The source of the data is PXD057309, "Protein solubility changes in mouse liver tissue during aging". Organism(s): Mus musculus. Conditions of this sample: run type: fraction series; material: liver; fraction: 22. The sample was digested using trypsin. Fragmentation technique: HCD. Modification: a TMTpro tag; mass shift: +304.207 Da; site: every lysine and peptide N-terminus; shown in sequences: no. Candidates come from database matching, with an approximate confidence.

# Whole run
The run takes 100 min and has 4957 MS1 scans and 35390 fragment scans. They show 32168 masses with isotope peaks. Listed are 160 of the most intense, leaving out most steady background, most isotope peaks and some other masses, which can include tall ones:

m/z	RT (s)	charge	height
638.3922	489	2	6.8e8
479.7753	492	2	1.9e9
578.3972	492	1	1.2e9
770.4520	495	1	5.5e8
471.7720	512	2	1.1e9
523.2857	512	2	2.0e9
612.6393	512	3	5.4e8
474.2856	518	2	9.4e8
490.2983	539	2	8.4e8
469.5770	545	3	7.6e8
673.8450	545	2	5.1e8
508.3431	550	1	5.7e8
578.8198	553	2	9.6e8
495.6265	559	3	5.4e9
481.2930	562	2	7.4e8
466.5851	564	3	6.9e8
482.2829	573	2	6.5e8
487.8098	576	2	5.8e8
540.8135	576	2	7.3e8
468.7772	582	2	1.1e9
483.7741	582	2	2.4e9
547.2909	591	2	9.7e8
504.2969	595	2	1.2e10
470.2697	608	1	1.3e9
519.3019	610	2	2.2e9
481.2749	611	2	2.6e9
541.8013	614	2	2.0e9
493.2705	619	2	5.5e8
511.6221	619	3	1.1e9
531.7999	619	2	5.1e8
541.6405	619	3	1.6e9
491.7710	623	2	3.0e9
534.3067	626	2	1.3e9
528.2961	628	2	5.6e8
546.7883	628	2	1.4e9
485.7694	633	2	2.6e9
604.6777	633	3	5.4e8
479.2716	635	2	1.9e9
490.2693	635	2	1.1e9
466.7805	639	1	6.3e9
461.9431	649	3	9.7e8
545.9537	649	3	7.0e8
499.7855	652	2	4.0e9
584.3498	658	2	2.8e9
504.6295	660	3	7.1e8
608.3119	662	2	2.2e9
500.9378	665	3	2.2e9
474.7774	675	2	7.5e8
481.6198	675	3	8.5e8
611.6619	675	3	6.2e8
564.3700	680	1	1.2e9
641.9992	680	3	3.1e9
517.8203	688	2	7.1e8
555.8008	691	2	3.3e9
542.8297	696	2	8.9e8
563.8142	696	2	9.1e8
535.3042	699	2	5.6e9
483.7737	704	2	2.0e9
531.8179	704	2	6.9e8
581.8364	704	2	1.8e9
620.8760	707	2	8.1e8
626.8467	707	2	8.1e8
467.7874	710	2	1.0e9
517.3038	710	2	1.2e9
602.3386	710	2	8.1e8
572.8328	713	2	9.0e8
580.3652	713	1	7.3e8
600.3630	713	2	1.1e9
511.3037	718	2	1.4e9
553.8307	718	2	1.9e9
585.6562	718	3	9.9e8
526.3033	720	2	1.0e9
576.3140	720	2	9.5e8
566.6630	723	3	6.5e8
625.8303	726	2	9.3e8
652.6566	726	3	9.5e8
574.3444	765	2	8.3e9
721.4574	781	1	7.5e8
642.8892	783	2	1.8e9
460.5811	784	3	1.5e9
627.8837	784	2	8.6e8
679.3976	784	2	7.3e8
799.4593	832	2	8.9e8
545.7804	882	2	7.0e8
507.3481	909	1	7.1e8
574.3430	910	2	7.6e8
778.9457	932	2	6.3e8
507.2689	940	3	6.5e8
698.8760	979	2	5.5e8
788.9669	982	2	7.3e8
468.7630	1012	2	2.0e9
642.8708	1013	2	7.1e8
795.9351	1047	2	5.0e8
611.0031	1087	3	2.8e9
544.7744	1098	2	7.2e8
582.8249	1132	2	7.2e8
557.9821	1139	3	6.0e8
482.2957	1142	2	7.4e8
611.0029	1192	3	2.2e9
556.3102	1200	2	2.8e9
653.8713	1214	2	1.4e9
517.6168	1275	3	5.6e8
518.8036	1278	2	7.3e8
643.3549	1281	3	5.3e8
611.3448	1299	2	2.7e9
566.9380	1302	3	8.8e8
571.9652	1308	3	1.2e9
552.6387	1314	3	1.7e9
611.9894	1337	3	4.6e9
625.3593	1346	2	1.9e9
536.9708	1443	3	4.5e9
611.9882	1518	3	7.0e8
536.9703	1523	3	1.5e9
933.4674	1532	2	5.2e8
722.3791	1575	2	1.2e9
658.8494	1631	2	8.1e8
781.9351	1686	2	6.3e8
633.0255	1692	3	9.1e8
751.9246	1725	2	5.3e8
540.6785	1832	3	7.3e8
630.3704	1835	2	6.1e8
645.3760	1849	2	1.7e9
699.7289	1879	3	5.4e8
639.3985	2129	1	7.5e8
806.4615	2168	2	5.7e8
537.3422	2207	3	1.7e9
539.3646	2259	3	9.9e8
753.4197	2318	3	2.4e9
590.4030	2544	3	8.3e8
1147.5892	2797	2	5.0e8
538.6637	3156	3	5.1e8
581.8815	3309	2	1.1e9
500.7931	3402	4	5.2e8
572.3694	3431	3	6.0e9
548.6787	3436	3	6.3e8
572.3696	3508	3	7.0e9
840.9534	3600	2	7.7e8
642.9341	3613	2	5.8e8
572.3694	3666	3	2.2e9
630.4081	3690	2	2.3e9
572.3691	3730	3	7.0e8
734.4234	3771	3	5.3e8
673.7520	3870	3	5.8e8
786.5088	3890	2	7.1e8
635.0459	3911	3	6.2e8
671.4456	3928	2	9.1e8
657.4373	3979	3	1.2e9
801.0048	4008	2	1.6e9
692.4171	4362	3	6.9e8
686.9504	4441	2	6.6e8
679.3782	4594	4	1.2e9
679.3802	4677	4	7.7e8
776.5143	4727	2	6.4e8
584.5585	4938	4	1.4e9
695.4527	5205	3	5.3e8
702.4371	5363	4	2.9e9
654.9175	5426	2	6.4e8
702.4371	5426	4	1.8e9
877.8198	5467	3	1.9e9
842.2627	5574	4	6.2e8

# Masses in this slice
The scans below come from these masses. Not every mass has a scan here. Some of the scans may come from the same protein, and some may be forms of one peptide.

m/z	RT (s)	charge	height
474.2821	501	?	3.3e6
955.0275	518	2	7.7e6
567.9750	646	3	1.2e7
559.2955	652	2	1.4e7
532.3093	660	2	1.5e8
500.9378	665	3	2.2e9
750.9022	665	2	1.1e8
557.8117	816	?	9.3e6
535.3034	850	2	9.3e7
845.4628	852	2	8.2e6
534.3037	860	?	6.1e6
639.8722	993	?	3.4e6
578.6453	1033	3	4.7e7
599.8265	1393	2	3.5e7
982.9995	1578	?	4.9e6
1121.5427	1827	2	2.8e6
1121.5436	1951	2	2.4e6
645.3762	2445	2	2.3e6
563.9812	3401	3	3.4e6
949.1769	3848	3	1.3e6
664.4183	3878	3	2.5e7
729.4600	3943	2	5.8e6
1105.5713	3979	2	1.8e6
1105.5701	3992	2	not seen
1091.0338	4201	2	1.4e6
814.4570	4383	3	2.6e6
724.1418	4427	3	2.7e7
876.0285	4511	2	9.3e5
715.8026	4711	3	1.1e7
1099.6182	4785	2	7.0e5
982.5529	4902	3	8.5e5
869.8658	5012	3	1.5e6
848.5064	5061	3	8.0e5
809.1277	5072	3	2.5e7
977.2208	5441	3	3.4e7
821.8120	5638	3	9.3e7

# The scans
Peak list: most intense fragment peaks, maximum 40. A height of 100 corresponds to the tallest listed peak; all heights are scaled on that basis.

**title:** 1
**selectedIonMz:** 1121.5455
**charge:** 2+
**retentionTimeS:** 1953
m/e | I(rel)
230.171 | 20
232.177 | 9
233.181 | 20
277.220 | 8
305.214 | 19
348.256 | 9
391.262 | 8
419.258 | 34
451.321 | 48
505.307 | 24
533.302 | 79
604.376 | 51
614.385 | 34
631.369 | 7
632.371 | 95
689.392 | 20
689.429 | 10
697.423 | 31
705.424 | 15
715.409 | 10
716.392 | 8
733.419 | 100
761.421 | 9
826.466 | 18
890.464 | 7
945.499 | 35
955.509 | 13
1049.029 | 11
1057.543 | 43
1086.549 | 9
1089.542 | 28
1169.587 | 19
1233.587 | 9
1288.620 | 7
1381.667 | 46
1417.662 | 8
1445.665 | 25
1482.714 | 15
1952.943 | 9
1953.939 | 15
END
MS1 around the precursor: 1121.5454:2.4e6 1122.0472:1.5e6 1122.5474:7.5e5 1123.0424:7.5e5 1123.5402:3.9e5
Fragment assignments: y1 +K (451.321), y2 +Y (614.385), y3 +M(ox) (761.421), y4 +E (890.464), b1 +N (419.258), b2 +N (533.302), b3 +V (632.371), b4 +T (733.419), b6 +PD (945.499), y3-CH4SO (697.423), y4-CH4SO (826.466), y5-CH4SO (955.509), y6-CH4SO (1086.549), y7-CH4SO (1233.587), y9-CH4SO (1445.665), b4-H2O (715.409), b4-NH3 (716.392), b9-CH4SO (1288.620), b10-CH4SO (1417.662), a1 (391.262), a2 (505.307), a3 (604.376), a4 (705.424), prec-CH4SO++ (1089.542), whole tag (305.214)
Top candidate: NNVTPDM(ox)MEEM(ox)YK
Certainty: tentative
Lower-ranked matches: NNVTPDMM(ox)EEM(ox)YK (tentative)
The peaks do not settle the modification site.
Protein: Large ribosomal subunit protein uL18 (Rpl5, P47962)

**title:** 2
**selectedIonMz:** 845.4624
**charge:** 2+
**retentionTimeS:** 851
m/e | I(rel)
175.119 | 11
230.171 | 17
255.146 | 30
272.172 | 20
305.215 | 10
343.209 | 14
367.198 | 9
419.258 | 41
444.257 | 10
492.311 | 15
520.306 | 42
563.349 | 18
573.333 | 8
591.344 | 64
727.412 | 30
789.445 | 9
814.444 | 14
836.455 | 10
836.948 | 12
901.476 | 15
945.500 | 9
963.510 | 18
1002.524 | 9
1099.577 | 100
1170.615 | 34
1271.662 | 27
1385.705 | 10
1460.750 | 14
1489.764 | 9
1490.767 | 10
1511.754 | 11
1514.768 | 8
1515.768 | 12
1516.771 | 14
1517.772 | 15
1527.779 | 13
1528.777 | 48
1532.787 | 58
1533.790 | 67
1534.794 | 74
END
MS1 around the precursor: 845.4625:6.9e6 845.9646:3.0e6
Fragment assignments: y1 +R (175.119), y2 +P (272.172), y3 +A (343.209), y4 +T (444.257), y7 +PSV (727.412), y8 +S (814.444), y9 +S (901.476), y10 +T (1002.524), y11 +P (1099.577), y12 +A (1170.615), y13 +T (1271.662), b1 +N (419.258), b2 +T (520.306), b3 +A (591.344), b5 +PT (789.445), b7 +SS (963.510), y2-NH3 (255.146), b3-H2O (573.333), b7-H2O (945.500), a2 (492.311), a3 (563.349), prec-H2O++ (836.455), prec-NH3++ (836.948), whole tag (305.215)
Top candidate: NTAPTSSPSVTAPR
Certainty: confident
Protein: Fetuin-B (Fetub, Q9QXC1)

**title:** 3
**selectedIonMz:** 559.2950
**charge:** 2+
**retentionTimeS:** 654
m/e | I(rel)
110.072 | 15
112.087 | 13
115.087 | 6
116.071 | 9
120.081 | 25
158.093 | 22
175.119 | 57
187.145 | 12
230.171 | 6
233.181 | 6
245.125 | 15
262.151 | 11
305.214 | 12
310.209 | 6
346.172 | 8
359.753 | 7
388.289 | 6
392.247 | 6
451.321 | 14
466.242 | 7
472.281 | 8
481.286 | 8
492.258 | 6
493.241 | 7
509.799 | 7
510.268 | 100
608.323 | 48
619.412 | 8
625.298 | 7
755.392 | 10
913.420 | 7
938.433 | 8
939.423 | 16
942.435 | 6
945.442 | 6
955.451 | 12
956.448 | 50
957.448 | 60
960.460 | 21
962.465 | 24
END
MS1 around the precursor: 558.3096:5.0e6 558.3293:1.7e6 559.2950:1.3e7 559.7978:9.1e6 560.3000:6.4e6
Fragment assignments: y1 +R (175.119), y2 +S (262.151), y4 +FT (510.268), y5 +D (625.298), b1 +S (392.247), b3 +TD (608.323), b4 +F (755.392), y1-NH3 (158.093), y2-NH3 (245.125), y3-NH3 (346.172), y4-H2O (492.258), y4-NH3 (493.241), immonium R-NH3 (112.087), immonium F (120.081), whole tag (305.214)
Top candidate: STDFTSR
Certainty: confident
Protein: ATP-dependent RNA helicase DHX15 (Dhx15, O35286)

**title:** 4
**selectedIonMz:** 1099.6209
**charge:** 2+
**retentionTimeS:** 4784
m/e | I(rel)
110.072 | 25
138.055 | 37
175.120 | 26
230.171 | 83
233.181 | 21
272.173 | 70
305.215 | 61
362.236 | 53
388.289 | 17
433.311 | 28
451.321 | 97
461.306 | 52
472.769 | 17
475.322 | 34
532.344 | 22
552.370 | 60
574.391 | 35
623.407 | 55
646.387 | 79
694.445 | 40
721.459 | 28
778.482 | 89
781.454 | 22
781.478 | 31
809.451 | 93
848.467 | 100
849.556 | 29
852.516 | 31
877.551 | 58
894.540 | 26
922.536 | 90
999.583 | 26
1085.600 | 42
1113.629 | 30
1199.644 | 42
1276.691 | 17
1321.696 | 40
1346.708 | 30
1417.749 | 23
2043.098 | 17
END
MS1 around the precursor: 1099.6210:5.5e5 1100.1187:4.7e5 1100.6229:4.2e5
Fragment assignments: y1 +K (451.321), y2 +T (552.370), y3 +A (623.407), y4 +A (694.445), y5 +S (781.478), y6 +A (852.516), y7 +F (999.583), y8 +N (1113.629), y9 +Y (1276.691), b1 +G (362.236), b2 +L (475.322), b3 +G (532.344), b4 +N (646.387), b5 +Y (809.451), b6 +L (922.536), b7 +Y (1085.600), b8 +N (1199.644), b9 +F (1346.708), b10 +A (1417.749), y1-H2O (433.311), a5 (781.454), a6 (894.540), whole tag (305.215)
Top candidate: GLGNYLYNFASAATK
Certainty: fairly confident
Protein: Synapse-associated protein 1 (Syap1, Q9D5V6)

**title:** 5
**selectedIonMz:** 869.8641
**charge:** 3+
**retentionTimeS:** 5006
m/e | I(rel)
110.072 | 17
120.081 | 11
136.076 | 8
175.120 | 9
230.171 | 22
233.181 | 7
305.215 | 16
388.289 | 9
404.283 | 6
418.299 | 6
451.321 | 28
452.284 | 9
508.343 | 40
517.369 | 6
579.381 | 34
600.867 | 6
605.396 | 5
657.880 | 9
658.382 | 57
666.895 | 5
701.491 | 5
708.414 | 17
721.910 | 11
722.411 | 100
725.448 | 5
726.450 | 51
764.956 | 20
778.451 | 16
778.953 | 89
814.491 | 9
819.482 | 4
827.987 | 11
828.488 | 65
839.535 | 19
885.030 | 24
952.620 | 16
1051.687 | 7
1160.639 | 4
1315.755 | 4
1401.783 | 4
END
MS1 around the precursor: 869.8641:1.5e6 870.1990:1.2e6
Fragment assignments: y1 +K (451.321), y2 +G (508.343), y3 +A (579.381), y4 +F (726.450), y5 +I (839.535), y6 +L (952.620), y7 +V (1051.687), b1 +F (452.284), b5++ (600.867), b6 +D (1315.755), b6++ (658.382), b7++ +Q (722.411), b8++ +L (778.953), b9++ +V (828.488), b10++ +L (885.030), b9-H2O++ (819.482), immonium F (120.081), whole tag (305.215)
Top candidate: FKSQTDQLVLIFAGK
Certainty: confident
Protein: Ubiquilin-2 (Ubqln2, Q9QZM0)

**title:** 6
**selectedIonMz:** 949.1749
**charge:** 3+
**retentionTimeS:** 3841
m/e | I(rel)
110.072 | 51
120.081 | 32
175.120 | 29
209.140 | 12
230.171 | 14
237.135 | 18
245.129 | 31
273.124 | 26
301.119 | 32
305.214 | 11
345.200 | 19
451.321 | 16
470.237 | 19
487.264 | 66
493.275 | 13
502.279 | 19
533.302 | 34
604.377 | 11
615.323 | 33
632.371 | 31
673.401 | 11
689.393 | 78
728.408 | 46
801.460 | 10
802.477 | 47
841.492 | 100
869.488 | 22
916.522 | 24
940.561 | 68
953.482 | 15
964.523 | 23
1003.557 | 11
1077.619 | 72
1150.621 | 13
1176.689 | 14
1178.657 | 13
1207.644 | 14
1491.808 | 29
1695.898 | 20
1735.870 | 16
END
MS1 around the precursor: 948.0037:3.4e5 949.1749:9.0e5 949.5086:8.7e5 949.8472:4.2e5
Fragment assignments: y1 +R (175.120), y4 +PNT (487.264), y5 +Q (615.323), y6 +L (728.408), y7 +I (841.492), y8 +V (940.561), y9 +H (1077.619), y10 +V (1176.689), y14 (1491.808), y16 +GF (1695.898), b3 +GGN (533.302), b4 +V (632.371), b5 +G (689.393), b6 +I (802.477), b7 +N (916.522), b8 +S (1003.557), b9 +F (1150.621), b10 +G (1207.644), b17++ (953.482), y4-NH3 (470.237), a4 (604.377), int. VH-CO (209.140), int. VH (237.135), immonium H (110.072), immonium F (120.081), whole tag (305.214)
Top candidate: GGNVGINSFGFGGSNVHVILQPNTR
Certainty: confident
Protein: Fatty acid synthase (Fasn, P19096)

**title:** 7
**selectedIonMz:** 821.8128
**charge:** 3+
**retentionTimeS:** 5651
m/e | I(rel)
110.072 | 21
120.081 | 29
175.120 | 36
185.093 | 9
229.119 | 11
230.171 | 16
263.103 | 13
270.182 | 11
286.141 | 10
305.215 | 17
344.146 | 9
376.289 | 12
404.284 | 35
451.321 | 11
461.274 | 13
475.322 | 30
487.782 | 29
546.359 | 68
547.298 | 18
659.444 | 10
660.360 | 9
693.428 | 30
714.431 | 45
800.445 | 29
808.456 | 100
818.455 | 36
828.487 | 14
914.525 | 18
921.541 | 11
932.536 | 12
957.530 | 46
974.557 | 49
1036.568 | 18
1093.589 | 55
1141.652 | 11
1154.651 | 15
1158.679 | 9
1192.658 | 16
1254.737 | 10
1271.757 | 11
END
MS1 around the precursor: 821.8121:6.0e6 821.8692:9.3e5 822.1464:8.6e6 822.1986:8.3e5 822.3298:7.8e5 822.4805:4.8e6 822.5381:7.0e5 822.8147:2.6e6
Fragment assignments: y1 +R (175.120), y9 (974.557), y9++ (487.782), y11 +AL (1158.679), y12 +L (1271.757), y14++ +GV (714.431), y16++ +LD (828.487), b1 +V (404.284), b2 +A (475.322), b3 +A (546.359), b4 +F (693.428), b5 +D (808.456), b6 +L (921.541), b7 +D (1036.568), b8 +G (1093.589), b9 +V (1192.658), y6-NH3 (660.360), y9-NH3 (957.530), y11-NH3 (1141.652), y12-NH3 (1254.737), a1 (376.289), int. PS (185.093), int. DL (229.119), int. FD (263.103), int. GVL (270.182), int. LDG (286.141), int. DLD (344.146), immonium F (120.081), whole tag (305.215)
Top candidate: VAAFDLDGVLALPSIAGAFRR
Certainty: confident
Protein: Bifunctional epoxide hydrolase 2 (Ephx2, P34914)

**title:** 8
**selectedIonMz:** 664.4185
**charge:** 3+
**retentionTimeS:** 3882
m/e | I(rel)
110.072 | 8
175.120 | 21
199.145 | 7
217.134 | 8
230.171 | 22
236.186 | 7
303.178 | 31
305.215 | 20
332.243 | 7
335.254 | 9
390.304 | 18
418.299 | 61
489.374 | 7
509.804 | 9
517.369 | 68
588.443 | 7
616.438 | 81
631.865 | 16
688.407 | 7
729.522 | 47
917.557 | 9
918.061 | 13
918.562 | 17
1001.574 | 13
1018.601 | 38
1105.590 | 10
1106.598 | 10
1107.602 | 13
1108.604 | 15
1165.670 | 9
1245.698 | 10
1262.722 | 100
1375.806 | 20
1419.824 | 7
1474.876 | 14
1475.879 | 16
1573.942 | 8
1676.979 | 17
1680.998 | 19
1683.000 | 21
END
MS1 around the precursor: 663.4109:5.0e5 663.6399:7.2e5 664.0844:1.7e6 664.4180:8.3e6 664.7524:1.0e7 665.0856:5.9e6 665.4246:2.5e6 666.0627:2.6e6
Fragment assignments: y1 +R (175.120), y2 +Q (303.178), y6 (1018.601), y6++ (509.804), y7 +F (1165.670), y8 +P (1262.722), y8++ (631.865), y9 +L (1375.806), y9++ (688.407), y10 +V (1474.876), y11 +V (1573.942), b1 +L (418.299), b2 +V (517.369), b3 +V (616.438), b4 +L (729.522), y6-NH3 (1001.574), y8-NH3 (1245.698), a1 (390.304), a2 (489.374), a3 (588.443), int. VV (199.145), whole tag (305.215), y10 isotope (1475.879)
Top candidate: LVVLPFPGKEQR
Certainty: confident
Protein: Fetuin-B (Fetub, Q9QXC1)

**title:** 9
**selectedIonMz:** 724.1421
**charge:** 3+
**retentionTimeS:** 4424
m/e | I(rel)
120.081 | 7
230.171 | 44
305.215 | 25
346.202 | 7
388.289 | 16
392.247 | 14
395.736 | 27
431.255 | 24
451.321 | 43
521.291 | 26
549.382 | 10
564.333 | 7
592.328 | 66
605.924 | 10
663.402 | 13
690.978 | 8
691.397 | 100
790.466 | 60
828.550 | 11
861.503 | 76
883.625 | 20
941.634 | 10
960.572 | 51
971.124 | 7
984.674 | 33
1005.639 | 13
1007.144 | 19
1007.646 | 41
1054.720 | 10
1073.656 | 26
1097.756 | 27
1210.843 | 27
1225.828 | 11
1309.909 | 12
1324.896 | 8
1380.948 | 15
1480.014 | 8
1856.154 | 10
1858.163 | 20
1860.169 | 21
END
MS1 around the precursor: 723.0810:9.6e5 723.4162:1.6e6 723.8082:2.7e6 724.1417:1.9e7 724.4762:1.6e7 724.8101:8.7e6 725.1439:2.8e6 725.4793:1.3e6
Fragment assignments: y1 +K (451.321), y2 +K (883.625), y3 +T (984.674), y4 +L (1097.756), y4++ (549.382), y5 +L (1210.843), y5++ (605.924), y6 +V (1309.909), y7 +A (1380.948), y7++ (690.978), y8 +V (1480.014), b1 +S (392.247), b2 +E (521.291), b3 +A (592.328), b4 +V (691.397), b5 +V (790.466), b6 +A (861.503), b7 +V (960.572), b8 +L (1073.656), a3 (564.333), a4 (663.402), whole tag (305.215)
Top candidate: SEAVVAVLLTKK
Certainty: confident
Protein: Fatty acid synthase (Fasn, P19096)

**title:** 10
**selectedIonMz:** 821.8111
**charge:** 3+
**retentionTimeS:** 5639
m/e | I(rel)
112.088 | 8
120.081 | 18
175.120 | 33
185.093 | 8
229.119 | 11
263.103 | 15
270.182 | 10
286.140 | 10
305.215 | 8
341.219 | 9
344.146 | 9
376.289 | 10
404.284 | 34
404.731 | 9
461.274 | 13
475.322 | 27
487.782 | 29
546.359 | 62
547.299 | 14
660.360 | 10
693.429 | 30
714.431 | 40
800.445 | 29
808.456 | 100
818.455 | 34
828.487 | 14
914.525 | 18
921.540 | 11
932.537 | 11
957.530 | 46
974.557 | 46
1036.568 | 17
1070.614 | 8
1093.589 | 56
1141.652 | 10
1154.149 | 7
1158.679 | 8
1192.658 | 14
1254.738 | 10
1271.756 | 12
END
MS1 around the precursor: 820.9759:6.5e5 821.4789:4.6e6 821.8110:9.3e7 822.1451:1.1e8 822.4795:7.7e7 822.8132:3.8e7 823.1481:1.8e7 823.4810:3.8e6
Same precursor as scan 7 and at about the same time. The peaks in common include that scan's b9, y1, y9, y9++, y11, y12, y14++ and y16++.
Fragment assignments: y1 +R (175.120), y9 (974.557), y9++ (487.782), y11 +AL (1158.679), y12 +L (1271.756), y14++ +GV (714.431), y16++ +LD (828.487), b1 +V (404.284), b2 +A (475.322), b3 +A (546.359), b4 +F (693.429), b5 +D (808.456), b6 +L (921.540), b7 +D (1036.568), b8 +G (1093.589), b9 +V (1192.658), y6-NH3 (660.360), y9-NH3 (957.530), y10-NH3 (1070.614), y11-NH3 (1141.652), y12-NH3 (1254.738), a1 (376.289), int. PS (185.093), int. DL (229.119), int. FD (263.103), int. GVL (270.182), int. LDG (286.140), int. GVLA (341.219), int. DLD (344.146), immonium R-NH3 (112.088), immonium F (120.081), whole tag (305.215)
Top candidate: VAAFDLDGVLALPSIAGAFRR
Certainty: confident
Protein: Bifunctional epoxide hydrolase 2 (Ephx2, P34914)

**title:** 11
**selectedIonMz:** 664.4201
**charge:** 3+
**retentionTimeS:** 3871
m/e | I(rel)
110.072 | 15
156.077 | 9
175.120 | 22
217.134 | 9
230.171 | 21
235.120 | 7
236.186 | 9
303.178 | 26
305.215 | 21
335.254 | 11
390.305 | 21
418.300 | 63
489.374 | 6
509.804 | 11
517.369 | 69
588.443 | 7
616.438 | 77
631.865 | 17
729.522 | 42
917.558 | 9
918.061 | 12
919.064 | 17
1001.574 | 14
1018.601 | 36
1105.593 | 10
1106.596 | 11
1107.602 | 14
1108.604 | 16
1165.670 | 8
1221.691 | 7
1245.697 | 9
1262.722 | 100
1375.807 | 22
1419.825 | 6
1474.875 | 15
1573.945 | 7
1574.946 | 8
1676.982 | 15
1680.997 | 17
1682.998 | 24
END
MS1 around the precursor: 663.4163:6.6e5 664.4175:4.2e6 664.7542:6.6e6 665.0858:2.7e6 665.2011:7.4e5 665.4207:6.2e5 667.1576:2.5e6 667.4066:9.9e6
Same precursor as scan 8 and at about the same time. Recurring here: that scan's y6, y6++, y7, y8, y8++, y9, y10 and y11.
Fragment assignments: y1 +R (175.120), y2 +Q (303.178), y6 (1018.601), y6++ (509.804), y7 +F (1165.670), y8 +P (1262.722), y8++ (631.865), y9 +L (1375.807), y10 +V (1474.875), y11 +V (1573.945), b1 +L (418.300), b2 +V (517.369), b3 +V (616.438), b4 +L (729.522), y6-NH3 (1001.574), y8-NH3 (1245.697), a1 (390.305), a2 (489.374), a3 (588.443), whole tag (305.215), y11 isotope (1574.946)
Top candidate: LVVLPFPGKEQR
Certainty: confident
Protein: Fetuin-B (Fetub, Q9QXC1)

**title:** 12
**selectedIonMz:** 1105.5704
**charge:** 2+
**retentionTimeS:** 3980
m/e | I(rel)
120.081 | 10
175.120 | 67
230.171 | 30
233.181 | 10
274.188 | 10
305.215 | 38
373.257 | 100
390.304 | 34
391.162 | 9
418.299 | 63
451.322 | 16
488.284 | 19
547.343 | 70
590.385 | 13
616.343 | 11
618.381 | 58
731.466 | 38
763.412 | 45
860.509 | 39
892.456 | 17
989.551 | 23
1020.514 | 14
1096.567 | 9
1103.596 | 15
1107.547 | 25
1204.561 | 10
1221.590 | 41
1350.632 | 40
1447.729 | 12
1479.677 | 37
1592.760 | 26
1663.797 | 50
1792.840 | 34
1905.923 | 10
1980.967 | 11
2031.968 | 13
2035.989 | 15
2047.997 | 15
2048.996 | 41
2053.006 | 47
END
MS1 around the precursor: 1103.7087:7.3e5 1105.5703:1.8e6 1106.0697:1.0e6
Fragment assignments: y1 +R (175.120), y2 +V (274.188), y3 +V (373.257), y4 +D (488.284), y5 +Q (616.343), y6 +F (763.412), y7 +E (892.456), y8 +Q (1020.514), y9 +S (1107.547), y10 +N (1221.590), y11 +E (1350.632), y12 +E (1479.677), y13 +L (1592.760), y14 +A (1663.797), y15 +E (1792.840), b1 +L (418.299), b2 +E (547.343), b3 +A (618.381), b4 +L (731.466), b5 +E (860.509), b6 +E (989.551), b7 +N (1103.596), b10 +SQE (1447.729), y10-NH3 (1204.561), a1 (390.304), a3 (590.385), prec-H2O++ (1096.567), int. FQD (391.162), immonium F (120.081), whole tag (305.215)
Top candidate: LEALEENSQEFQDVVR
Certainty: confident
Protein: Protein mono-ADP-ribosyltransferase PARP10 (Parp10, Q8CIE4)

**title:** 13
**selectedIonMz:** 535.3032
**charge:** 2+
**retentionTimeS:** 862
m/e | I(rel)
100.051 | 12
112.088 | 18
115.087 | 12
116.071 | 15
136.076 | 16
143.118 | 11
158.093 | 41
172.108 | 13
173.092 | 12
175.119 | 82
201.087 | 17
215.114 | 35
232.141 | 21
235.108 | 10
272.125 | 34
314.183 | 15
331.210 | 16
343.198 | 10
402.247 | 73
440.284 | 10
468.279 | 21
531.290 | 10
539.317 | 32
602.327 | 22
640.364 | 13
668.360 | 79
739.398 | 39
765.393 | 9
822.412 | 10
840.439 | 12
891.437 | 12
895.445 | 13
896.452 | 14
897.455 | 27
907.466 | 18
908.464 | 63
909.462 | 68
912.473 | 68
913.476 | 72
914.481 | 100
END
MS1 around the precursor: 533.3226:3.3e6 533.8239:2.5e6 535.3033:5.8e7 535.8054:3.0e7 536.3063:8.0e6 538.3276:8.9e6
Fragment assignments: y1 +R (175.119), y2 +G (232.141), y3 +V (331.210), y4 +A (402.247), y5 +E (531.290), y6 +A (602.327), b1 +Y (468.279), b2 +A (539.317), b3 +E (668.360), b4 +A (739.398), y1-NH3 (158.093), y2-NH3 (215.114), y3-NH3 (314.183), a1 (440.284), a3 (640.364), int. AE-CO (173.092), int. AE (201.087), int. AEA (272.125), immonium R-NH3 (112.088), immonium Y (136.076)
Top candidate: YAEAVGR
Certainty: confident
Protein: Phosphoglycerate kinase 1 (Pgk1, P09411)

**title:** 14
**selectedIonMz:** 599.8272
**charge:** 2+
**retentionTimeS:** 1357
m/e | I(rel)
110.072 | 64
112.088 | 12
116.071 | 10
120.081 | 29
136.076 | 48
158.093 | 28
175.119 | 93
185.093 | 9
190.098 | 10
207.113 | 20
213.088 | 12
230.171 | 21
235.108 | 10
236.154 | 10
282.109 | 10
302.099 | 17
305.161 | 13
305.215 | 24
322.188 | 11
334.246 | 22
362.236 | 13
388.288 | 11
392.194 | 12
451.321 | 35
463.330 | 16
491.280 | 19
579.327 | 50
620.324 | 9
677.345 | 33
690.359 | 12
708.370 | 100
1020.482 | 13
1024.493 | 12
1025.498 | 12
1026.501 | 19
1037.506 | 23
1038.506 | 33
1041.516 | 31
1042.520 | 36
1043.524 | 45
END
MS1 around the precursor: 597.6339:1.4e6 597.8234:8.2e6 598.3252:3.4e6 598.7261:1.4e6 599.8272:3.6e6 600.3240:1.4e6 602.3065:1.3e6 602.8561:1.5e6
Fragment assignments: y1 +R (175.119), y2 +F (322.188), y5 +GIS (579.327), y6 +E (708.370), b2 +AD (491.280), b3 +E (620.324), b4 +G (677.345), y1-NH3 (158.093), y2-NH3 (305.161), y3-NH3 (392.194), y6-H2O (690.359), int. SF-CO (207.113), int. SF (235.108), int. DEG (302.099), immonium R-NH3 (112.088), immonium F (120.081), whole tag (305.215)
Top candidate: ADEGISFR
Certainty: confident
Protein: Peroxiredoxin-1 (Prdx1, P35700)

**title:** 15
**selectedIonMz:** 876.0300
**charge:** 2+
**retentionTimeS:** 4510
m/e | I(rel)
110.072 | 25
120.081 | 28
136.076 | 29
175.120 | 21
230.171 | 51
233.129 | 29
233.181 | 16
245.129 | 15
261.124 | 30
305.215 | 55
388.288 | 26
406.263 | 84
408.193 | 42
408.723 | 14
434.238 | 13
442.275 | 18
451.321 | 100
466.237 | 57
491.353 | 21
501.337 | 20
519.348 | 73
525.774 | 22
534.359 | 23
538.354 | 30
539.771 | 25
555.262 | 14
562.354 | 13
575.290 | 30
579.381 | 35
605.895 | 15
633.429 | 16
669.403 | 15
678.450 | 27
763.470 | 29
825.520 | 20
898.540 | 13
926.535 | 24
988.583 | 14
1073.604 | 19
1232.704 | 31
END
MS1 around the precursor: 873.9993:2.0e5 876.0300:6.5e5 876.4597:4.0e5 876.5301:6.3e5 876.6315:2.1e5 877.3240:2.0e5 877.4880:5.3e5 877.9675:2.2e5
Fragment assignments: y1 +K (451.321), y2 +Q (579.381), y3 +V (678.450), y4 +F (825.520), y5 +Y (988.583), y7 +PF (1232.704), b1 +T (406.263), b2 +L (519.348), b4 +PF (763.470), b5 +Y (926.535), b6 +F (1073.604), y2-NH3 (562.354), b2-H2O (501.337), a2 (491.353), a5 (898.540), int. PF (245.129), int. PFY (408.193), int. PFYF (555.262), immonium F (120.081), immonium Y (136.076), whole tag (305.215)
Top candidate: TLPFYFVQK
Certainty: confident
Protein: Protein mono-ADP-ribosyltransferase PARP12 (Parp12, Q8BZ20)

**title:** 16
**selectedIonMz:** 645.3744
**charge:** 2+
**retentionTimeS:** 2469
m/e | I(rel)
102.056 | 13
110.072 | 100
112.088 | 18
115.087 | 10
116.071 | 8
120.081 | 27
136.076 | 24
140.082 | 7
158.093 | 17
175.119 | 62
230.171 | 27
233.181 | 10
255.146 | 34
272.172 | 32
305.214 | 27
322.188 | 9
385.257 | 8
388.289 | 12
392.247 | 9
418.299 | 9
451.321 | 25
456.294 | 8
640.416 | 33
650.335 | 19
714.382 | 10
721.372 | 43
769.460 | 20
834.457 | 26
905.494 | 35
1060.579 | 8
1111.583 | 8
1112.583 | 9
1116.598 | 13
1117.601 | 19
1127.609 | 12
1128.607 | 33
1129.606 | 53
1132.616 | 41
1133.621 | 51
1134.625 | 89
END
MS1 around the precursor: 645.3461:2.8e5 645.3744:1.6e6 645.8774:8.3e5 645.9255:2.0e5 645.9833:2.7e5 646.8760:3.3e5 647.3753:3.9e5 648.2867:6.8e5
Fragment assignments: y1 +R (175.119), y2 +P (272.172), y3 +L (385.257), y4 +A (456.294), y6 +AL (640.416), y7 +E (769.460), b1 +S (392.247), b3 +EE (650.335), b4 +A (721.372), b5 +L (834.457), b6 +A (905.494), y1-NH3 (158.093), y2-NH3 (255.146), immonium E (102.056), immonium R-NH3 (112.088), whole tag (305.214)
Top candidate: SEEALALPR
Certainty: confident
Protein: Bifunctional epoxide hydrolase 2 (Ephx2, P34914)

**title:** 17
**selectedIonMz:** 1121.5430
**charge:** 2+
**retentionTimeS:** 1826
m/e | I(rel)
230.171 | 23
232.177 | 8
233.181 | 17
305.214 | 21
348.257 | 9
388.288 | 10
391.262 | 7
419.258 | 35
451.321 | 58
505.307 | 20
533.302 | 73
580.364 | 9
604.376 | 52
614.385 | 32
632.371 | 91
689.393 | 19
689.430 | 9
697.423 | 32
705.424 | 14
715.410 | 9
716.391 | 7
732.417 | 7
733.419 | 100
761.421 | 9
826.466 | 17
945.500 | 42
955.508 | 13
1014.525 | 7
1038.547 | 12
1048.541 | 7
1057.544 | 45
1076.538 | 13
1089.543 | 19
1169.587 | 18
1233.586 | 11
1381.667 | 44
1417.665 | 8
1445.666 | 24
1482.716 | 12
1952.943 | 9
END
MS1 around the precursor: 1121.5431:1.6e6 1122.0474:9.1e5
Fragment assignments: y1 +K (451.321), y2 +Y (614.385), y3 +M(ox) (761.421), b1 +N (419.258), b2 +N (533.302), b3 +V (632.371), b4 +T (733.419), b6 +PD (945.500), b7 +M (1076.538), y3-CH4SO (697.423), y4-CH4SO (826.466), y5-CH4SO (955.508), y7-CH4SO (1233.586), y9-CH4SO (1445.666), b4-H2O (715.410), b4-NH3 (716.391), b10-CH4SO (1417.665), a1 (391.262), a2 (505.307), a3 (604.376), a4 (705.424), a7 (1048.541), prec-CH4SO++ (1089.543), whole tag (305.214)
Top candidate: NNVTPDMM(ox)EEM(ox)YK
Certainty: fairly confident
Protein: Large ribosomal subunit protein uL18 (Rpl5, P47962)

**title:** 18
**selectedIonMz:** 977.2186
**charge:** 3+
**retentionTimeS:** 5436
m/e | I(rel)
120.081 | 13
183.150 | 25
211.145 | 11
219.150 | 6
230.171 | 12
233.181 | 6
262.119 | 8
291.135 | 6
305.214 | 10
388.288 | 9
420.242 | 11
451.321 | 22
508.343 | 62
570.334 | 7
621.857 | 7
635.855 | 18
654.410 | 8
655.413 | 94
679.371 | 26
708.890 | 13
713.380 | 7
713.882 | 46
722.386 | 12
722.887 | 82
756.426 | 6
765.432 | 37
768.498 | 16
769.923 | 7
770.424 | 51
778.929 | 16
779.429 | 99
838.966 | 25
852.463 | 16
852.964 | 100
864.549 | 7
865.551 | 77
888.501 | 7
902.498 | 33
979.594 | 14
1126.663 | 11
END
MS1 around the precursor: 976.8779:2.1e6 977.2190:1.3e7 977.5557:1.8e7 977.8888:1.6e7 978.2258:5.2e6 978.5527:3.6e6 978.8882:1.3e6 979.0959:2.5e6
Fragment assignments: y1 +K (451.321), y2 +G (508.343), y3 +F (655.413), y4 +I (768.498), y5 +P (865.551), y6 +N (979.594), y7 +F (1126.663), b1 +D (420.242), b5++ (570.334), b6++ +M (635.855), b7++ +S (679.371), b8++ +S (722.887), b9++ +L (779.429), b10++ +F (852.964), b11++ +V (902.498), b8-H2O++ (713.882), b9-H2O++ (770.424), int. PI-CO (183.150), int. PI (211.145), int. FN (262.119), immonium F (120.081), whole tag (305.214)
Top candidate: DKETGMSSLFVFNPIFGK
Certainty: confident
Protein: ER membrane protein complex subunit 1 (Emc1, Q8C7X2)

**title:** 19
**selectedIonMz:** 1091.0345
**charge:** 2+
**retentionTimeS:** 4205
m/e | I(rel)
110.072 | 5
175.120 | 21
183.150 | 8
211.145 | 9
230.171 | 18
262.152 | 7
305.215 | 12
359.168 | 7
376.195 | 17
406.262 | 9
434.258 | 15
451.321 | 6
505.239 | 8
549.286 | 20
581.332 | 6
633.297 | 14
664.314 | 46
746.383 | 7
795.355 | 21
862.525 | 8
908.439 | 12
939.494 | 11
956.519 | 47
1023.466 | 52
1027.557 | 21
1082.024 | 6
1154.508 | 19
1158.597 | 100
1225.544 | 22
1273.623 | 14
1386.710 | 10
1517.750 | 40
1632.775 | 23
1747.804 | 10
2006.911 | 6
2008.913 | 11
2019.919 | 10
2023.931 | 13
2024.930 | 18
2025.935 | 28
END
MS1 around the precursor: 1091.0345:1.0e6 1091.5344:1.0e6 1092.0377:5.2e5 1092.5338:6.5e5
Fragment assignments: y1 +R (175.120), y2 +S (262.152), y3 +N (376.195), y4 +E (505.239), y5 +Q (633.297), y6 +L (746.383), y8 +PL (956.519), y9 +A (1027.557), y10 +M (1158.597), y11 +D (1273.623), y12 +L (1386.710), y13 +M (1517.750), y14 +D (1632.775), y15 +D (1747.804), b1 +E (434.258), b2 +D (549.286), b3 +D (664.314), b4 +M (795.355), b5 +L (908.439), b6 +D (1023.466), b7 +M (1154.508), b8 +A (1225.544), y3-NH3 (359.168), y8-NH3 (939.494), a1 (406.262), prec-H2O++ (1082.024), int. PL-CO (183.150), int. PL (211.145), int. PLLQE (581.332), whole tag (305.215)
Top candidate: EDDMLDMAPLLQENSR
Certainty: confident
Protein: Ferredoxin-2, mitochondrial (Fdx2, Q9CPW2)

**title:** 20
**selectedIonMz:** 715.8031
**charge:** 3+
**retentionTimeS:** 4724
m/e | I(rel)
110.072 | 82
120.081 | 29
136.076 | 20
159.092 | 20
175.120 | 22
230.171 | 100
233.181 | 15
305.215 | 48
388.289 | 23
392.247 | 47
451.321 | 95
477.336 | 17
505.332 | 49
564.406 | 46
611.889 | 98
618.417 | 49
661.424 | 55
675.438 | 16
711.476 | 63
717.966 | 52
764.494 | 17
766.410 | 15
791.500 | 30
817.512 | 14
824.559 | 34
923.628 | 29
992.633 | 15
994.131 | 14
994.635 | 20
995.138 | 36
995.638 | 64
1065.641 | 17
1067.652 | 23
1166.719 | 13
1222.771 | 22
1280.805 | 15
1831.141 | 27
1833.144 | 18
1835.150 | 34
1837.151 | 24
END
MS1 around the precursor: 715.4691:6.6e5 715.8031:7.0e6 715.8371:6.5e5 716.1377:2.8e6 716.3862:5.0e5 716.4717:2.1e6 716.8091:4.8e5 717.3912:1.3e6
Fragment assignments: y1 +K (451.321), y2 +L (564.406), y3 +F (711.476), y4 +L (824.559), y5 +V (923.628), y8++ +GKD (764.494), b1 +S (392.247), b2 +L (505.332), b3 +L (618.417), b4 +G (675.438), b6 +KD (1222.771), b6++ (611.889), b7++ +V (661.424), b8++ +L (717.966), b9++ +F (791.500), a2 (477.336), immonium F (120.081), whole tag (305.215)
Top candidate: SLLGKDVLFLK
Certainty: confident
Protein: Phosphoglycerate kinase 1 (Pgk1, P09411)

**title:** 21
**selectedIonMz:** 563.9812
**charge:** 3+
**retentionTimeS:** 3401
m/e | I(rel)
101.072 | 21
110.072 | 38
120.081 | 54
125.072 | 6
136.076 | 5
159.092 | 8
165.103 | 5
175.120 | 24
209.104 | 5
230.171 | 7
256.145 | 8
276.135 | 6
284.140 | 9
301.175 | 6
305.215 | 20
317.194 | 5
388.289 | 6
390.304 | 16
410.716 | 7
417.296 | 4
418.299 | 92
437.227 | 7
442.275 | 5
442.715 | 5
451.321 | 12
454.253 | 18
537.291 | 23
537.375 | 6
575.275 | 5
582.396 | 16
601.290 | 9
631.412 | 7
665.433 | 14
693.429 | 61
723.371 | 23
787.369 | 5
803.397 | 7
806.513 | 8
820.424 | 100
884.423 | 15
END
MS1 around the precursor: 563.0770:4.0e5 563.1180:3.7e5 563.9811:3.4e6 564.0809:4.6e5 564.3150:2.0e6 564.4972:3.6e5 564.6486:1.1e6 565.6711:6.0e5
Fragment assignments: y1 +R (175.120), y3 +AA (317.194), y4 +H (454.253), y5 +M(ox) (601.290), y6 +W (787.369), y7 +P (884.423), y7++ (442.715), b1 +I (418.299), b3 +FQ (693.429), b4 +I (806.513), y4-NH3 (437.227), y5-CH4SO (537.291), y6-CH4SO (723.371), y7-CH4SO (820.424), y7-CH4SO++ (410.716), a1 (390.304), a2 (537.375), a3 (665.433), int. HA (209.104), int. PW-CO (256.145), int. FQ (276.135), int. PW (284.140), immonium Q (101.072), immonium H (110.072), immonium F (120.081), immonium W (159.092), whole tag (305.215)
Top candidate: IFQIPWM(ox)HAAR
Certainty: confident
Protein: Interferon regulatory factor 2 (Irf2, P23906)

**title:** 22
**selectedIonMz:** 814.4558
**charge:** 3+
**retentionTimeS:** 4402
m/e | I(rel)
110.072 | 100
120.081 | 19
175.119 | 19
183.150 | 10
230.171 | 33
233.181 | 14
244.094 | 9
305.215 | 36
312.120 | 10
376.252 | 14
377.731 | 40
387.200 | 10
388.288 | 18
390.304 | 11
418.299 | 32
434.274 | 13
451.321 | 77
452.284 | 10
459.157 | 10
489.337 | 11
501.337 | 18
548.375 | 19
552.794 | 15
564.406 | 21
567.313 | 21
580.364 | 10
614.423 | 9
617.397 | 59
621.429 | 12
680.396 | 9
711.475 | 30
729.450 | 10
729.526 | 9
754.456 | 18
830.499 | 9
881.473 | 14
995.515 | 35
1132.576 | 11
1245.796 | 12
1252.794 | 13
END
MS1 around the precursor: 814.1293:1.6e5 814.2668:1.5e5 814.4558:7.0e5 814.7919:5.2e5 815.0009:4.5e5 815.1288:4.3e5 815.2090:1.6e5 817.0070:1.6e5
Fragment assignments: y1 +K (451.321), y2 +L (564.406), y3 +F (711.475), b1 +F (452.284), b2 +D (567.313), b3 +L (680.396), b5 +SN (881.473), b6 +N (995.515), b7 +H (1132.576), y9-CH4SO (1245.796), immonium H (110.072), immonium F (120.081), whole tag (305.215)
Top candidate: FDLSNNHPLGM(ox)AIFLK
Certainty: confident
Protein: Fatty acid synthase (Fasn, P19096)

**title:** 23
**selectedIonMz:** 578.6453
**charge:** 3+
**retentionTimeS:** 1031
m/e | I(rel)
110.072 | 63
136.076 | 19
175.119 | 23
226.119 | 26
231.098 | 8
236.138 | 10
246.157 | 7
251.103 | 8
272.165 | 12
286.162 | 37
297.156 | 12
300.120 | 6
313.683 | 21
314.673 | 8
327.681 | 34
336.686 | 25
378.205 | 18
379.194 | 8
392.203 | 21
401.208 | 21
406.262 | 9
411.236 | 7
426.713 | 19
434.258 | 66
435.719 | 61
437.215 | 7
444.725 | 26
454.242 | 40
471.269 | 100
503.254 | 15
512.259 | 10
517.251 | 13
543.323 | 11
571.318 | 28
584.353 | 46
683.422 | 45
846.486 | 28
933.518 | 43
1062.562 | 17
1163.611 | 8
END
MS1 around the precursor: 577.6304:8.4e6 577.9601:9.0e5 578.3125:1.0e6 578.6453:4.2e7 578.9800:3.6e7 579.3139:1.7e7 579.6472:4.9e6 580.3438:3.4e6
Fragment assignments: y1 +R (175.119), y2 +A (246.157), y4 +PQ (471.269), y4++ (236.138), y5 +I (584.353), y6 +V (683.422), y7 +Y (846.486), y8 +S (933.518), y9 +E (1062.562), y10 +T (1163.611), b1 +E (434.258), b2 +H (571.318), b2++ (286.162), b3++ +T (336.686), b4++ +E (401.208), b5++ +S (444.725), y4-NH3 (454.242), b3-H2O++ (327.681), b4-H2O++ (392.203), b5-H2O++ (435.719), b6-H2O++ (517.251), a1 (406.262), a2 (543.323), int. PQ (226.119), int. TE (231.098), int. SY (251.103), int. PQA (297.156), immonium H (110.072), immonium Y (136.076)
Top candidate: EHTESYVIPQAR
Certainty: confident
Protein: Platelet endothelial cell adhesion molecule (Pecam1, Q08481)

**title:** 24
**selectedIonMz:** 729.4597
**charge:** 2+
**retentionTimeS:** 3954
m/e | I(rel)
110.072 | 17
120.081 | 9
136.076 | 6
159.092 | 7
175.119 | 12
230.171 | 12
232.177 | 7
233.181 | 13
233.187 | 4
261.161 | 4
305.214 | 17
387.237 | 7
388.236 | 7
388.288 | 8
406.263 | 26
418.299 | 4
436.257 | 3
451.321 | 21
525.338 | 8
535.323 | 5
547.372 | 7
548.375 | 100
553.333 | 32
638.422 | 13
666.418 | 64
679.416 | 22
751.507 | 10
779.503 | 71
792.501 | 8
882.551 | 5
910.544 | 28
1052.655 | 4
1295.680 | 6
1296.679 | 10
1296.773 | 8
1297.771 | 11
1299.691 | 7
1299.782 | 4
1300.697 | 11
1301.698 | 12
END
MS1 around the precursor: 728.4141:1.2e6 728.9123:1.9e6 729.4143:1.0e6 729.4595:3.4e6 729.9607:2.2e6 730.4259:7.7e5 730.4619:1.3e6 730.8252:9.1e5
Fragment assignments: y1 +K (451.321), y2 +P (548.375), y3 +M (679.416), y4 +L (792.501), y6 +FL (1052.655), b1 +T (406.263), b2 +F (553.333), b3 +L (666.418), b4 +L (779.503), b5 +M (910.544), b2-H2O (535.323), a2 (525.338), a3 (638.422), a4 (751.507), a5 (882.551), int. FL (261.161), immonium F (120.081), whole tag (305.214)
Top candidate: TFLLMPK
Certainty: confident
Protein: Equilibrative nucleobase transporter 1 (Slc43a3, A2AVZ9)

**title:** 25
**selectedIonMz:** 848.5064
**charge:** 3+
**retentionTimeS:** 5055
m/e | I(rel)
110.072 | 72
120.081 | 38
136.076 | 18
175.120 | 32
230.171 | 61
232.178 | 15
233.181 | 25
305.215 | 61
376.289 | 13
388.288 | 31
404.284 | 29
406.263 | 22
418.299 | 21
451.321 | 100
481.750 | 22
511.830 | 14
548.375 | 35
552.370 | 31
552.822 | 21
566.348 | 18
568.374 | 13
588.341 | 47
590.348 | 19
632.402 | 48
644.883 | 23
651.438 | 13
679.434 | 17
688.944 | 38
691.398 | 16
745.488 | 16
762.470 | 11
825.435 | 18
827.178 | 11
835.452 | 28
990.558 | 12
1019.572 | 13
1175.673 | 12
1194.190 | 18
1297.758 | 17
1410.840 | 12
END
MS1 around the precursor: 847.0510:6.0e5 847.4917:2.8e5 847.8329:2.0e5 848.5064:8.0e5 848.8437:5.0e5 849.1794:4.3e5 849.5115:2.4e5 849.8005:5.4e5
Fragment assignments: y1 +K (451.321), y2 +D (566.348), y3 +L (679.434), b1 +V (404.284), b3 +AD (590.348), b4++ +K (511.830), b5++ +I (568.374), b6++ +Q (632.402), b7++ +L (688.944), b8++ +I (745.488), y4-CH4SO (762.470), y6-CH4SO (990.558), a1 (376.289), prec-CH4SO+++ (827.178), whole tag (305.215)
Top candidate: VADKIQLINNM(ox)LDK
Certainty: confident
Protein: Phosphoglycerate kinase 1 (Pgk1, P09411)

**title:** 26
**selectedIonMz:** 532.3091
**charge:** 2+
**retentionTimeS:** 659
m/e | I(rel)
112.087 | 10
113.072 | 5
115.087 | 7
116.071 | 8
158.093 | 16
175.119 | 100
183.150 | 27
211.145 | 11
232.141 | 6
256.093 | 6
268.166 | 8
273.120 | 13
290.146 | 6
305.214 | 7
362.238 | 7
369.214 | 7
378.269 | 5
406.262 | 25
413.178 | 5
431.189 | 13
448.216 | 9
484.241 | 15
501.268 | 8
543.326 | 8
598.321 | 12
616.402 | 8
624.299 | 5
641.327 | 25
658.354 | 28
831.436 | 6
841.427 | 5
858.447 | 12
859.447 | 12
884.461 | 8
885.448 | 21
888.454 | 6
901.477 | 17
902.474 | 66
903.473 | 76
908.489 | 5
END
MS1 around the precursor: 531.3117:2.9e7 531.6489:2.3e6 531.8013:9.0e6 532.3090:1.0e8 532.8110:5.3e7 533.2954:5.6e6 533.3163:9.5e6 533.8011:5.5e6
Fragment assignments: y1 +R (175.119), y2 +D (290.146), y4 +GT (448.216), y6 +PI (658.354), b1 +T (406.262), b3 +PI (616.402), y1-NH3 (158.093), y2-NH3 (273.120), y4-NH3 (431.189), y6-NH3 (641.327), a1 (378.269), int. PIG (268.166), int. PIGT (369.214), int. PIGTD (484.241), immonium R-NH3 (112.087), whole tag (305.214)
Top candidate: TPIGTDR
Certainty: fairly confident
Lower-ranked matches: TPISADR (doubtful)
The fragments do not clearly separate these candidates.
Protein: Tyrosine-protein kinase BAZ1B (Baz1b, Q9Z277)

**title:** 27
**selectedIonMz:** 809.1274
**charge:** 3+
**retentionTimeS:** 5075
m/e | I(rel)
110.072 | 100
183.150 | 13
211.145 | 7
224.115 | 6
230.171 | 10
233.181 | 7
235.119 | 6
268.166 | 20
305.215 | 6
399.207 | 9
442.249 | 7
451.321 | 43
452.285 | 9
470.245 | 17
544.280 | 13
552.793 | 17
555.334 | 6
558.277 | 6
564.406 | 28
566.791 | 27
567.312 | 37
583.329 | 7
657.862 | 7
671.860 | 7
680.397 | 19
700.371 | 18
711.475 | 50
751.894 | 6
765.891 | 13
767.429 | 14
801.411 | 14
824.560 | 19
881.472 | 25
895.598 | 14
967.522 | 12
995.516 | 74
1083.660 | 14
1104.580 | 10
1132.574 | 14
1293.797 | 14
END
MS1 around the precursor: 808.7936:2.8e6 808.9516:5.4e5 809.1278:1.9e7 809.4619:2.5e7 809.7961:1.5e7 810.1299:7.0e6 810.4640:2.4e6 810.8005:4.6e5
Compared with scan 22, this peptide measures about 15.99 Da lighter. Recurring here: that scan's b2, b3, b5, b6, b7, y1, y2 and y3.
Fragment assignments: y1 +K (451.321), y2 +L (564.406), y3 +F (711.475), y4 +I (824.560), y5 +A (895.598), y7 +GM (1083.660), y9 +PL (1293.797), b1 +F (452.285), b2 +D (567.312), b3 +L (680.397), b4 +S (767.429), b5 +N (881.472), b6 +N (995.516), b7 +H (1132.574), b7++ (566.791), b9++ +PL (671.860), b10++ +G (700.371), b11++ +M (765.891), b12++ +A (801.411), b7-NH3++ (558.277), a6 (967.522), a7 (1104.580), int. PL-CO (183.150), int. PL (211.145), int. HP (235.119), int. PLG (268.166), int. PLGM (399.207), int. PLGMA (470.245), int. PLGMAI (583.329), immonium H (110.072), whole tag (305.215)
Top candidate: FDLSNNHPLGMAIFLK
Certainty: confident
Protein: Fatty acid synthase (Fasn, P19096)

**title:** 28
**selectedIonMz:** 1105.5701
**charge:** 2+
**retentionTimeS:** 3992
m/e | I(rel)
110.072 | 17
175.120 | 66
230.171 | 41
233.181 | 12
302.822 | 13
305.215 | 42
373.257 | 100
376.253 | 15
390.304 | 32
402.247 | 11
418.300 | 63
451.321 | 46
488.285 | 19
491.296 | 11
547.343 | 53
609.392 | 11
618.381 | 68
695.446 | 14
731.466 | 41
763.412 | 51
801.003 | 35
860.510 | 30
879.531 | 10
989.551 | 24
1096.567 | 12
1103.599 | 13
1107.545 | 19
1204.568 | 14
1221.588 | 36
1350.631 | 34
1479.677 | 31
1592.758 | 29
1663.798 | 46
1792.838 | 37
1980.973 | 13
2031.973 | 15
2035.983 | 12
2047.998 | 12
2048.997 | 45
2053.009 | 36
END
Same precursor as scan 12 and at about the same time. Recurring here: scan 12's y6, y9, y10, y11, y12, y13, y14 and y15.
Fragment assignments: y1 +R (175.120), y3 +VV (373.257), y4 +D (488.285), y6 +FQ (763.412), y9 +SQE (1107.545), y10 +N (1221.588), y11 +E (1350.631), y12 +E (1479.677), y13 +L (1592.758), y14 +A (1663.798), y15 +E (1792.838), b1 +L (418.300), b2 +E (547.343), b3 +A (618.381), b4 +L (731.466), b5 +E (860.510), b6 +E (989.551), b7 +N (1103.599), y10-NH3 (1204.568), a1 (390.304), prec-H2O++ (1096.567), whole tag (305.215)
Top candidate: LEALEENSQEFQDVVR
Certainty: confident
Protein: Protein mono-ADP-ribosyltransferase PARP10 (Parp10, Q8CIE4)

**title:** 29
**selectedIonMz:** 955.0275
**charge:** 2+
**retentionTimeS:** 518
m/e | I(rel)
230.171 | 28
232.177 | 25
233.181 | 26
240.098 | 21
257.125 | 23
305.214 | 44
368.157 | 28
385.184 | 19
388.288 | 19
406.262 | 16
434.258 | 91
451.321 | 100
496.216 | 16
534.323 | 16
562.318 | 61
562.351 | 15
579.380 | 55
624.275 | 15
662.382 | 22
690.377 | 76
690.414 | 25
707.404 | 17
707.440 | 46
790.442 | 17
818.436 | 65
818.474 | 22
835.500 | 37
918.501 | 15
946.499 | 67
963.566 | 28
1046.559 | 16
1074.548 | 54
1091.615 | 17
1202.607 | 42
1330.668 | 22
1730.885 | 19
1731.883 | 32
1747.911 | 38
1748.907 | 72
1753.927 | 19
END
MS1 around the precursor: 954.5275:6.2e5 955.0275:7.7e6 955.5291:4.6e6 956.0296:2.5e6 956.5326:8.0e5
Fragment assignments: y1 +K (451.321), y2 +Q (579.380), y3 +Q (707.440), y4 +Q (835.500), y5 +Q (963.566), y6 +Q (1091.615), b1 +E (434.258), b2 +Q (562.318), b3 +Q (690.377), b4 +Q (818.436), b5 +Q (946.499), b6 +Q (1074.548), b7 +Q (1202.607), b8 +Q (1330.668), y2-NH3 (562.351), y3-NH3 (690.414), y4-NH3 (818.474), a1 (406.262), a2 (534.323), a3 (662.382), a4 (790.442), a5 (918.501), a6 (1046.559), int. QQ (257.125), int. QQQ (385.184), whole tag (305.214)
Top candidate: EQQQQQQQQK
Certainty: confident
Protein: ATP-binding cassette sub-family F member 1 (Abcf1, Q6P542)

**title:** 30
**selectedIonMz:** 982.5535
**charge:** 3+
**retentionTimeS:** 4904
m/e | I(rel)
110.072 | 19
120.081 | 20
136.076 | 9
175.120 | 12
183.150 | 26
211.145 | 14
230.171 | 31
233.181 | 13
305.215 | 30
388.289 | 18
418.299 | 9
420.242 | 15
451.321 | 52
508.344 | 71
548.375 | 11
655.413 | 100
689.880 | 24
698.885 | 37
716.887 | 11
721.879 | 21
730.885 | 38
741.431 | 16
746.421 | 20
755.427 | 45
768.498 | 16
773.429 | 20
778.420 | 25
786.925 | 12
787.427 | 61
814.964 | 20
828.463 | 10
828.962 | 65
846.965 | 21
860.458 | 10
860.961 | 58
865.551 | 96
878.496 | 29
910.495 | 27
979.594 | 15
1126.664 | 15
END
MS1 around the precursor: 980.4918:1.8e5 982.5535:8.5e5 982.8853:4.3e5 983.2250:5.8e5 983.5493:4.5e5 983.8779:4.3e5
Relative to scan 18, the neutral mass is about 16.00 Da heavier. Shared peaks include scan 18's b1, y1, y2, y3, y4, y5, y6 and y7. Moved by the same mass, divided by the ion's charge: that scan's b8++ to 730.885, b9++ to 787.427, b10++ to 860.961, b11++ to 910.495.
Fragment assignments: y1 +K (451.321), y2 +G (508.344), y3 +F (655.413), y4 +I (768.498), y5 +P (865.551), y6 +N (979.594), y7 +F (1126.664), b1 +D (420.242), b8++ (730.885), b9++ +L (787.427), b10++ +F (860.961), b11++ +V (910.495), b8-H2O++ (721.879), b9-H2O++ (778.420), int. PI-CO (183.150), int. PI (211.145), immonium F (120.081), whole tag (305.215)
Top candidate: DKETGM(ox)SSLFVFNPIFGK
Certainty: confident
Protein: ER membrane protein complex subunit 1 (Emc1, Q8C7X2)

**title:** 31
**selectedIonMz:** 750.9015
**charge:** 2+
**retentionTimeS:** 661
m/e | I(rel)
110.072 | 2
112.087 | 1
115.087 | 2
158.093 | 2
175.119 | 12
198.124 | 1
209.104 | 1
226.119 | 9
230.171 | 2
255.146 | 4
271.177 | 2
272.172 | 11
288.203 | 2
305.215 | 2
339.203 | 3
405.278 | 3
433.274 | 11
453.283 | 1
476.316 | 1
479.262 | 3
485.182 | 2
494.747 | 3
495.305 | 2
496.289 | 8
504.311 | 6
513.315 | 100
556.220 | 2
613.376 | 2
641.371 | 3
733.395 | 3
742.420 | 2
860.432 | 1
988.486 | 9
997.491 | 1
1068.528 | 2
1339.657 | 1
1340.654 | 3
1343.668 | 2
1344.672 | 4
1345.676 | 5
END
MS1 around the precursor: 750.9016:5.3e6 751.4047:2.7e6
Fragment assignments: y1 +R (175.119), y2 +L (288.203), y4 +PQ (513.315), y7 +TMD (860.432), y8 +H (997.491), y9 +A (1068.528), b1 +Q (433.274), b2 +A (504.311), b3 +H (641.371), b4 +T (742.420), b6 +MD (988.486), b6++ (494.747), y1-NH3 (158.093), y2-NH3 (271.177), y4-H2O (495.305), y4-NH3 (496.289), a1 (405.278), a2 (476.316), a3 (613.376), int. PQ-CO (198.124), int. AH (209.104), int. PQ (226.119), int. PQL (339.203), int. HTMD (485.182), immonium H (110.072), immonium R-NH3 (112.087), whole tag (305.215)
Top candidate: QAHTMDPQLR
Certainty: confident
Protein: Fatty acid synthase (Fasn, P19096)

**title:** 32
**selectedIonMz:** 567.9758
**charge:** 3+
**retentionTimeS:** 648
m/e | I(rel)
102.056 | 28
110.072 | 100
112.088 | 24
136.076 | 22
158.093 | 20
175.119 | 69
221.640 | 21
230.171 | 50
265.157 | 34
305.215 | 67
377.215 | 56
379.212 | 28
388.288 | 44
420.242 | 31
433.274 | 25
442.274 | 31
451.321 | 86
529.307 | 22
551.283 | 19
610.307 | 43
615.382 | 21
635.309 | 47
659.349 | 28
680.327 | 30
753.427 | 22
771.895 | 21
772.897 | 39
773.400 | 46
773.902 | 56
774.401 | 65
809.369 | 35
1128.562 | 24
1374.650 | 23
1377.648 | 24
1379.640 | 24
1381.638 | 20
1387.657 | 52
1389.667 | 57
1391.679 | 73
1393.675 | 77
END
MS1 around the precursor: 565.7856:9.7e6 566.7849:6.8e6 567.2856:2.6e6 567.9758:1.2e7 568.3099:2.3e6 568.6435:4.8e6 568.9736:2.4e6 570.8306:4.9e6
Fragment assignments: y1 +K (451.321), b1 +D (420.242), b2 +M (551.283), b3 +E (680.327), b4 +E (809.369), immonium E (102.056), immonium R-NH3 (112.088), whole tag (305.215)
Top candidate: DMEEASQRK
Certainty: fairly confident
Protein: Cyclin-dependent kinase inhibitor 1B (Cdkn1b, P46414)

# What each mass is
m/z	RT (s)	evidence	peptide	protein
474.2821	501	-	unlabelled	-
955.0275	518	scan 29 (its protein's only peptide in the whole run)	EQQQQQQQQK	Abcf1 (rests on one peptide)
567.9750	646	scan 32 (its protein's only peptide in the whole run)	DMEEASQRK	Cdkn1b (rests on one peptide)
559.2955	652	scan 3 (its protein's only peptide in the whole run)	STDFTSR	Dhx15 (rests on one peptide)
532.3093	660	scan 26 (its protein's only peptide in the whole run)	TPIGTDR	Baz1b (rests on one peptide)
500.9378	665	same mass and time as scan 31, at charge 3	QAHTMDPQLR	Fasn
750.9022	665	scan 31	QAHTMDPQLR	Fasn
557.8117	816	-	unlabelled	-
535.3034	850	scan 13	YAEAVGR	Pgk1
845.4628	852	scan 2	NTAPTSSPSVTAPR	Fetub
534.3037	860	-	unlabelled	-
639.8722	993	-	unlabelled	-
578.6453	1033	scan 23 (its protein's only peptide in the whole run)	EHTESYVIPQAR	Pecam1 (rests on one peptide)
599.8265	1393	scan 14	ADEGISFR	Prdx1
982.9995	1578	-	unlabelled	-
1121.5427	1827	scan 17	NNVTPDMM(ox)EEM(ox)YK	Rpl5
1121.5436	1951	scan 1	NNVTPDM(ox)MEEM(ox)YK (site uncertain)	Rpl5
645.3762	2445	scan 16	SEEALALPR	Ephx2
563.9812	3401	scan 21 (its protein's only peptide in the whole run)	IFQIPWM(ox)HAAR	Irf2 (rests on one peptide)
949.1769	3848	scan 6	GGNVGINSFGFGGSNVHVILQPNTR	Fasn
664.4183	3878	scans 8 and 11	LVVLPFPGKEQR	Fetub
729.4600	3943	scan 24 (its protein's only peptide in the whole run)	TFLLMPK	Slc43a3 (rests on one peptide)
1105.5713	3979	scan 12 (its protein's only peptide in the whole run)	LEALEENSQEFQDVVR	Parp10 (rests on one peptide)
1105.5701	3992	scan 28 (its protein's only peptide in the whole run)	LEALEENSQEFQDVVR	Parp10 (rests on one peptide)
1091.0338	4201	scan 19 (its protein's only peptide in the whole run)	EDDMLDMAPLLQENSR	Fdx2 (rests on one peptide)
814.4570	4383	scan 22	FDLSNNHPLGM(ox)AIFLK	Fasn
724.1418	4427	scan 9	SEAVVAVLLTKK	Fasn
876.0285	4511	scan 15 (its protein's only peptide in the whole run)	TLPFYFVQK	Parp12 (rests on one peptide)
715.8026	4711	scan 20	SLLGKDVLFLK	Pgk1
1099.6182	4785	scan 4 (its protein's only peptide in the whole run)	GLGNYLYNFASAATK	Syap1 (rests on one peptide)
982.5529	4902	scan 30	DKETGM(ox)SSLFVFNPIFGK	Emc1
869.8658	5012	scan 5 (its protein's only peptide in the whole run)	FKSQTDQLVLIFAGK	Ubqln2 (rests on one peptide)
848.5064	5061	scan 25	VADKIQLINNM(ox)LDK	Pgk1
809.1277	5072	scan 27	FDLSNNHPLGMAIFLK	Fasn
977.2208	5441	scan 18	DKETGMSSLFVFNPIFGK	Emc1
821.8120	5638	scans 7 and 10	VAAFDLDGVLALPSIAGAFRR	Ephx2

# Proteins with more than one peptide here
- Scans 2, 8 and 11: 2 peptides of Fetuin-B (Fetub, Q9QXC1). These scans cover residues 291-304 and 359-370 of its 388 residues.
- Scans 6, 9, 22, 27 and 31: 4 peptides of Fatty acid synthase (Fasn, P19096). These scans cover residues 71-80, 225-236, 385-409 and 1765-1780 of its 2504 residues.
- Scans 7, 10 and 16: 2 peptides of Bifunctional epoxide hydrolase 2 (Ephx2, P34914). These scans cover residues 5-34 of its 554 residues.
- Scans 13, 20 and 25: 3 peptides of Phosphoglycerate kinase 1 (Pgk1, P09411). These scans cover residues 87-97, 217-230 and 324-330 of its 417 residues.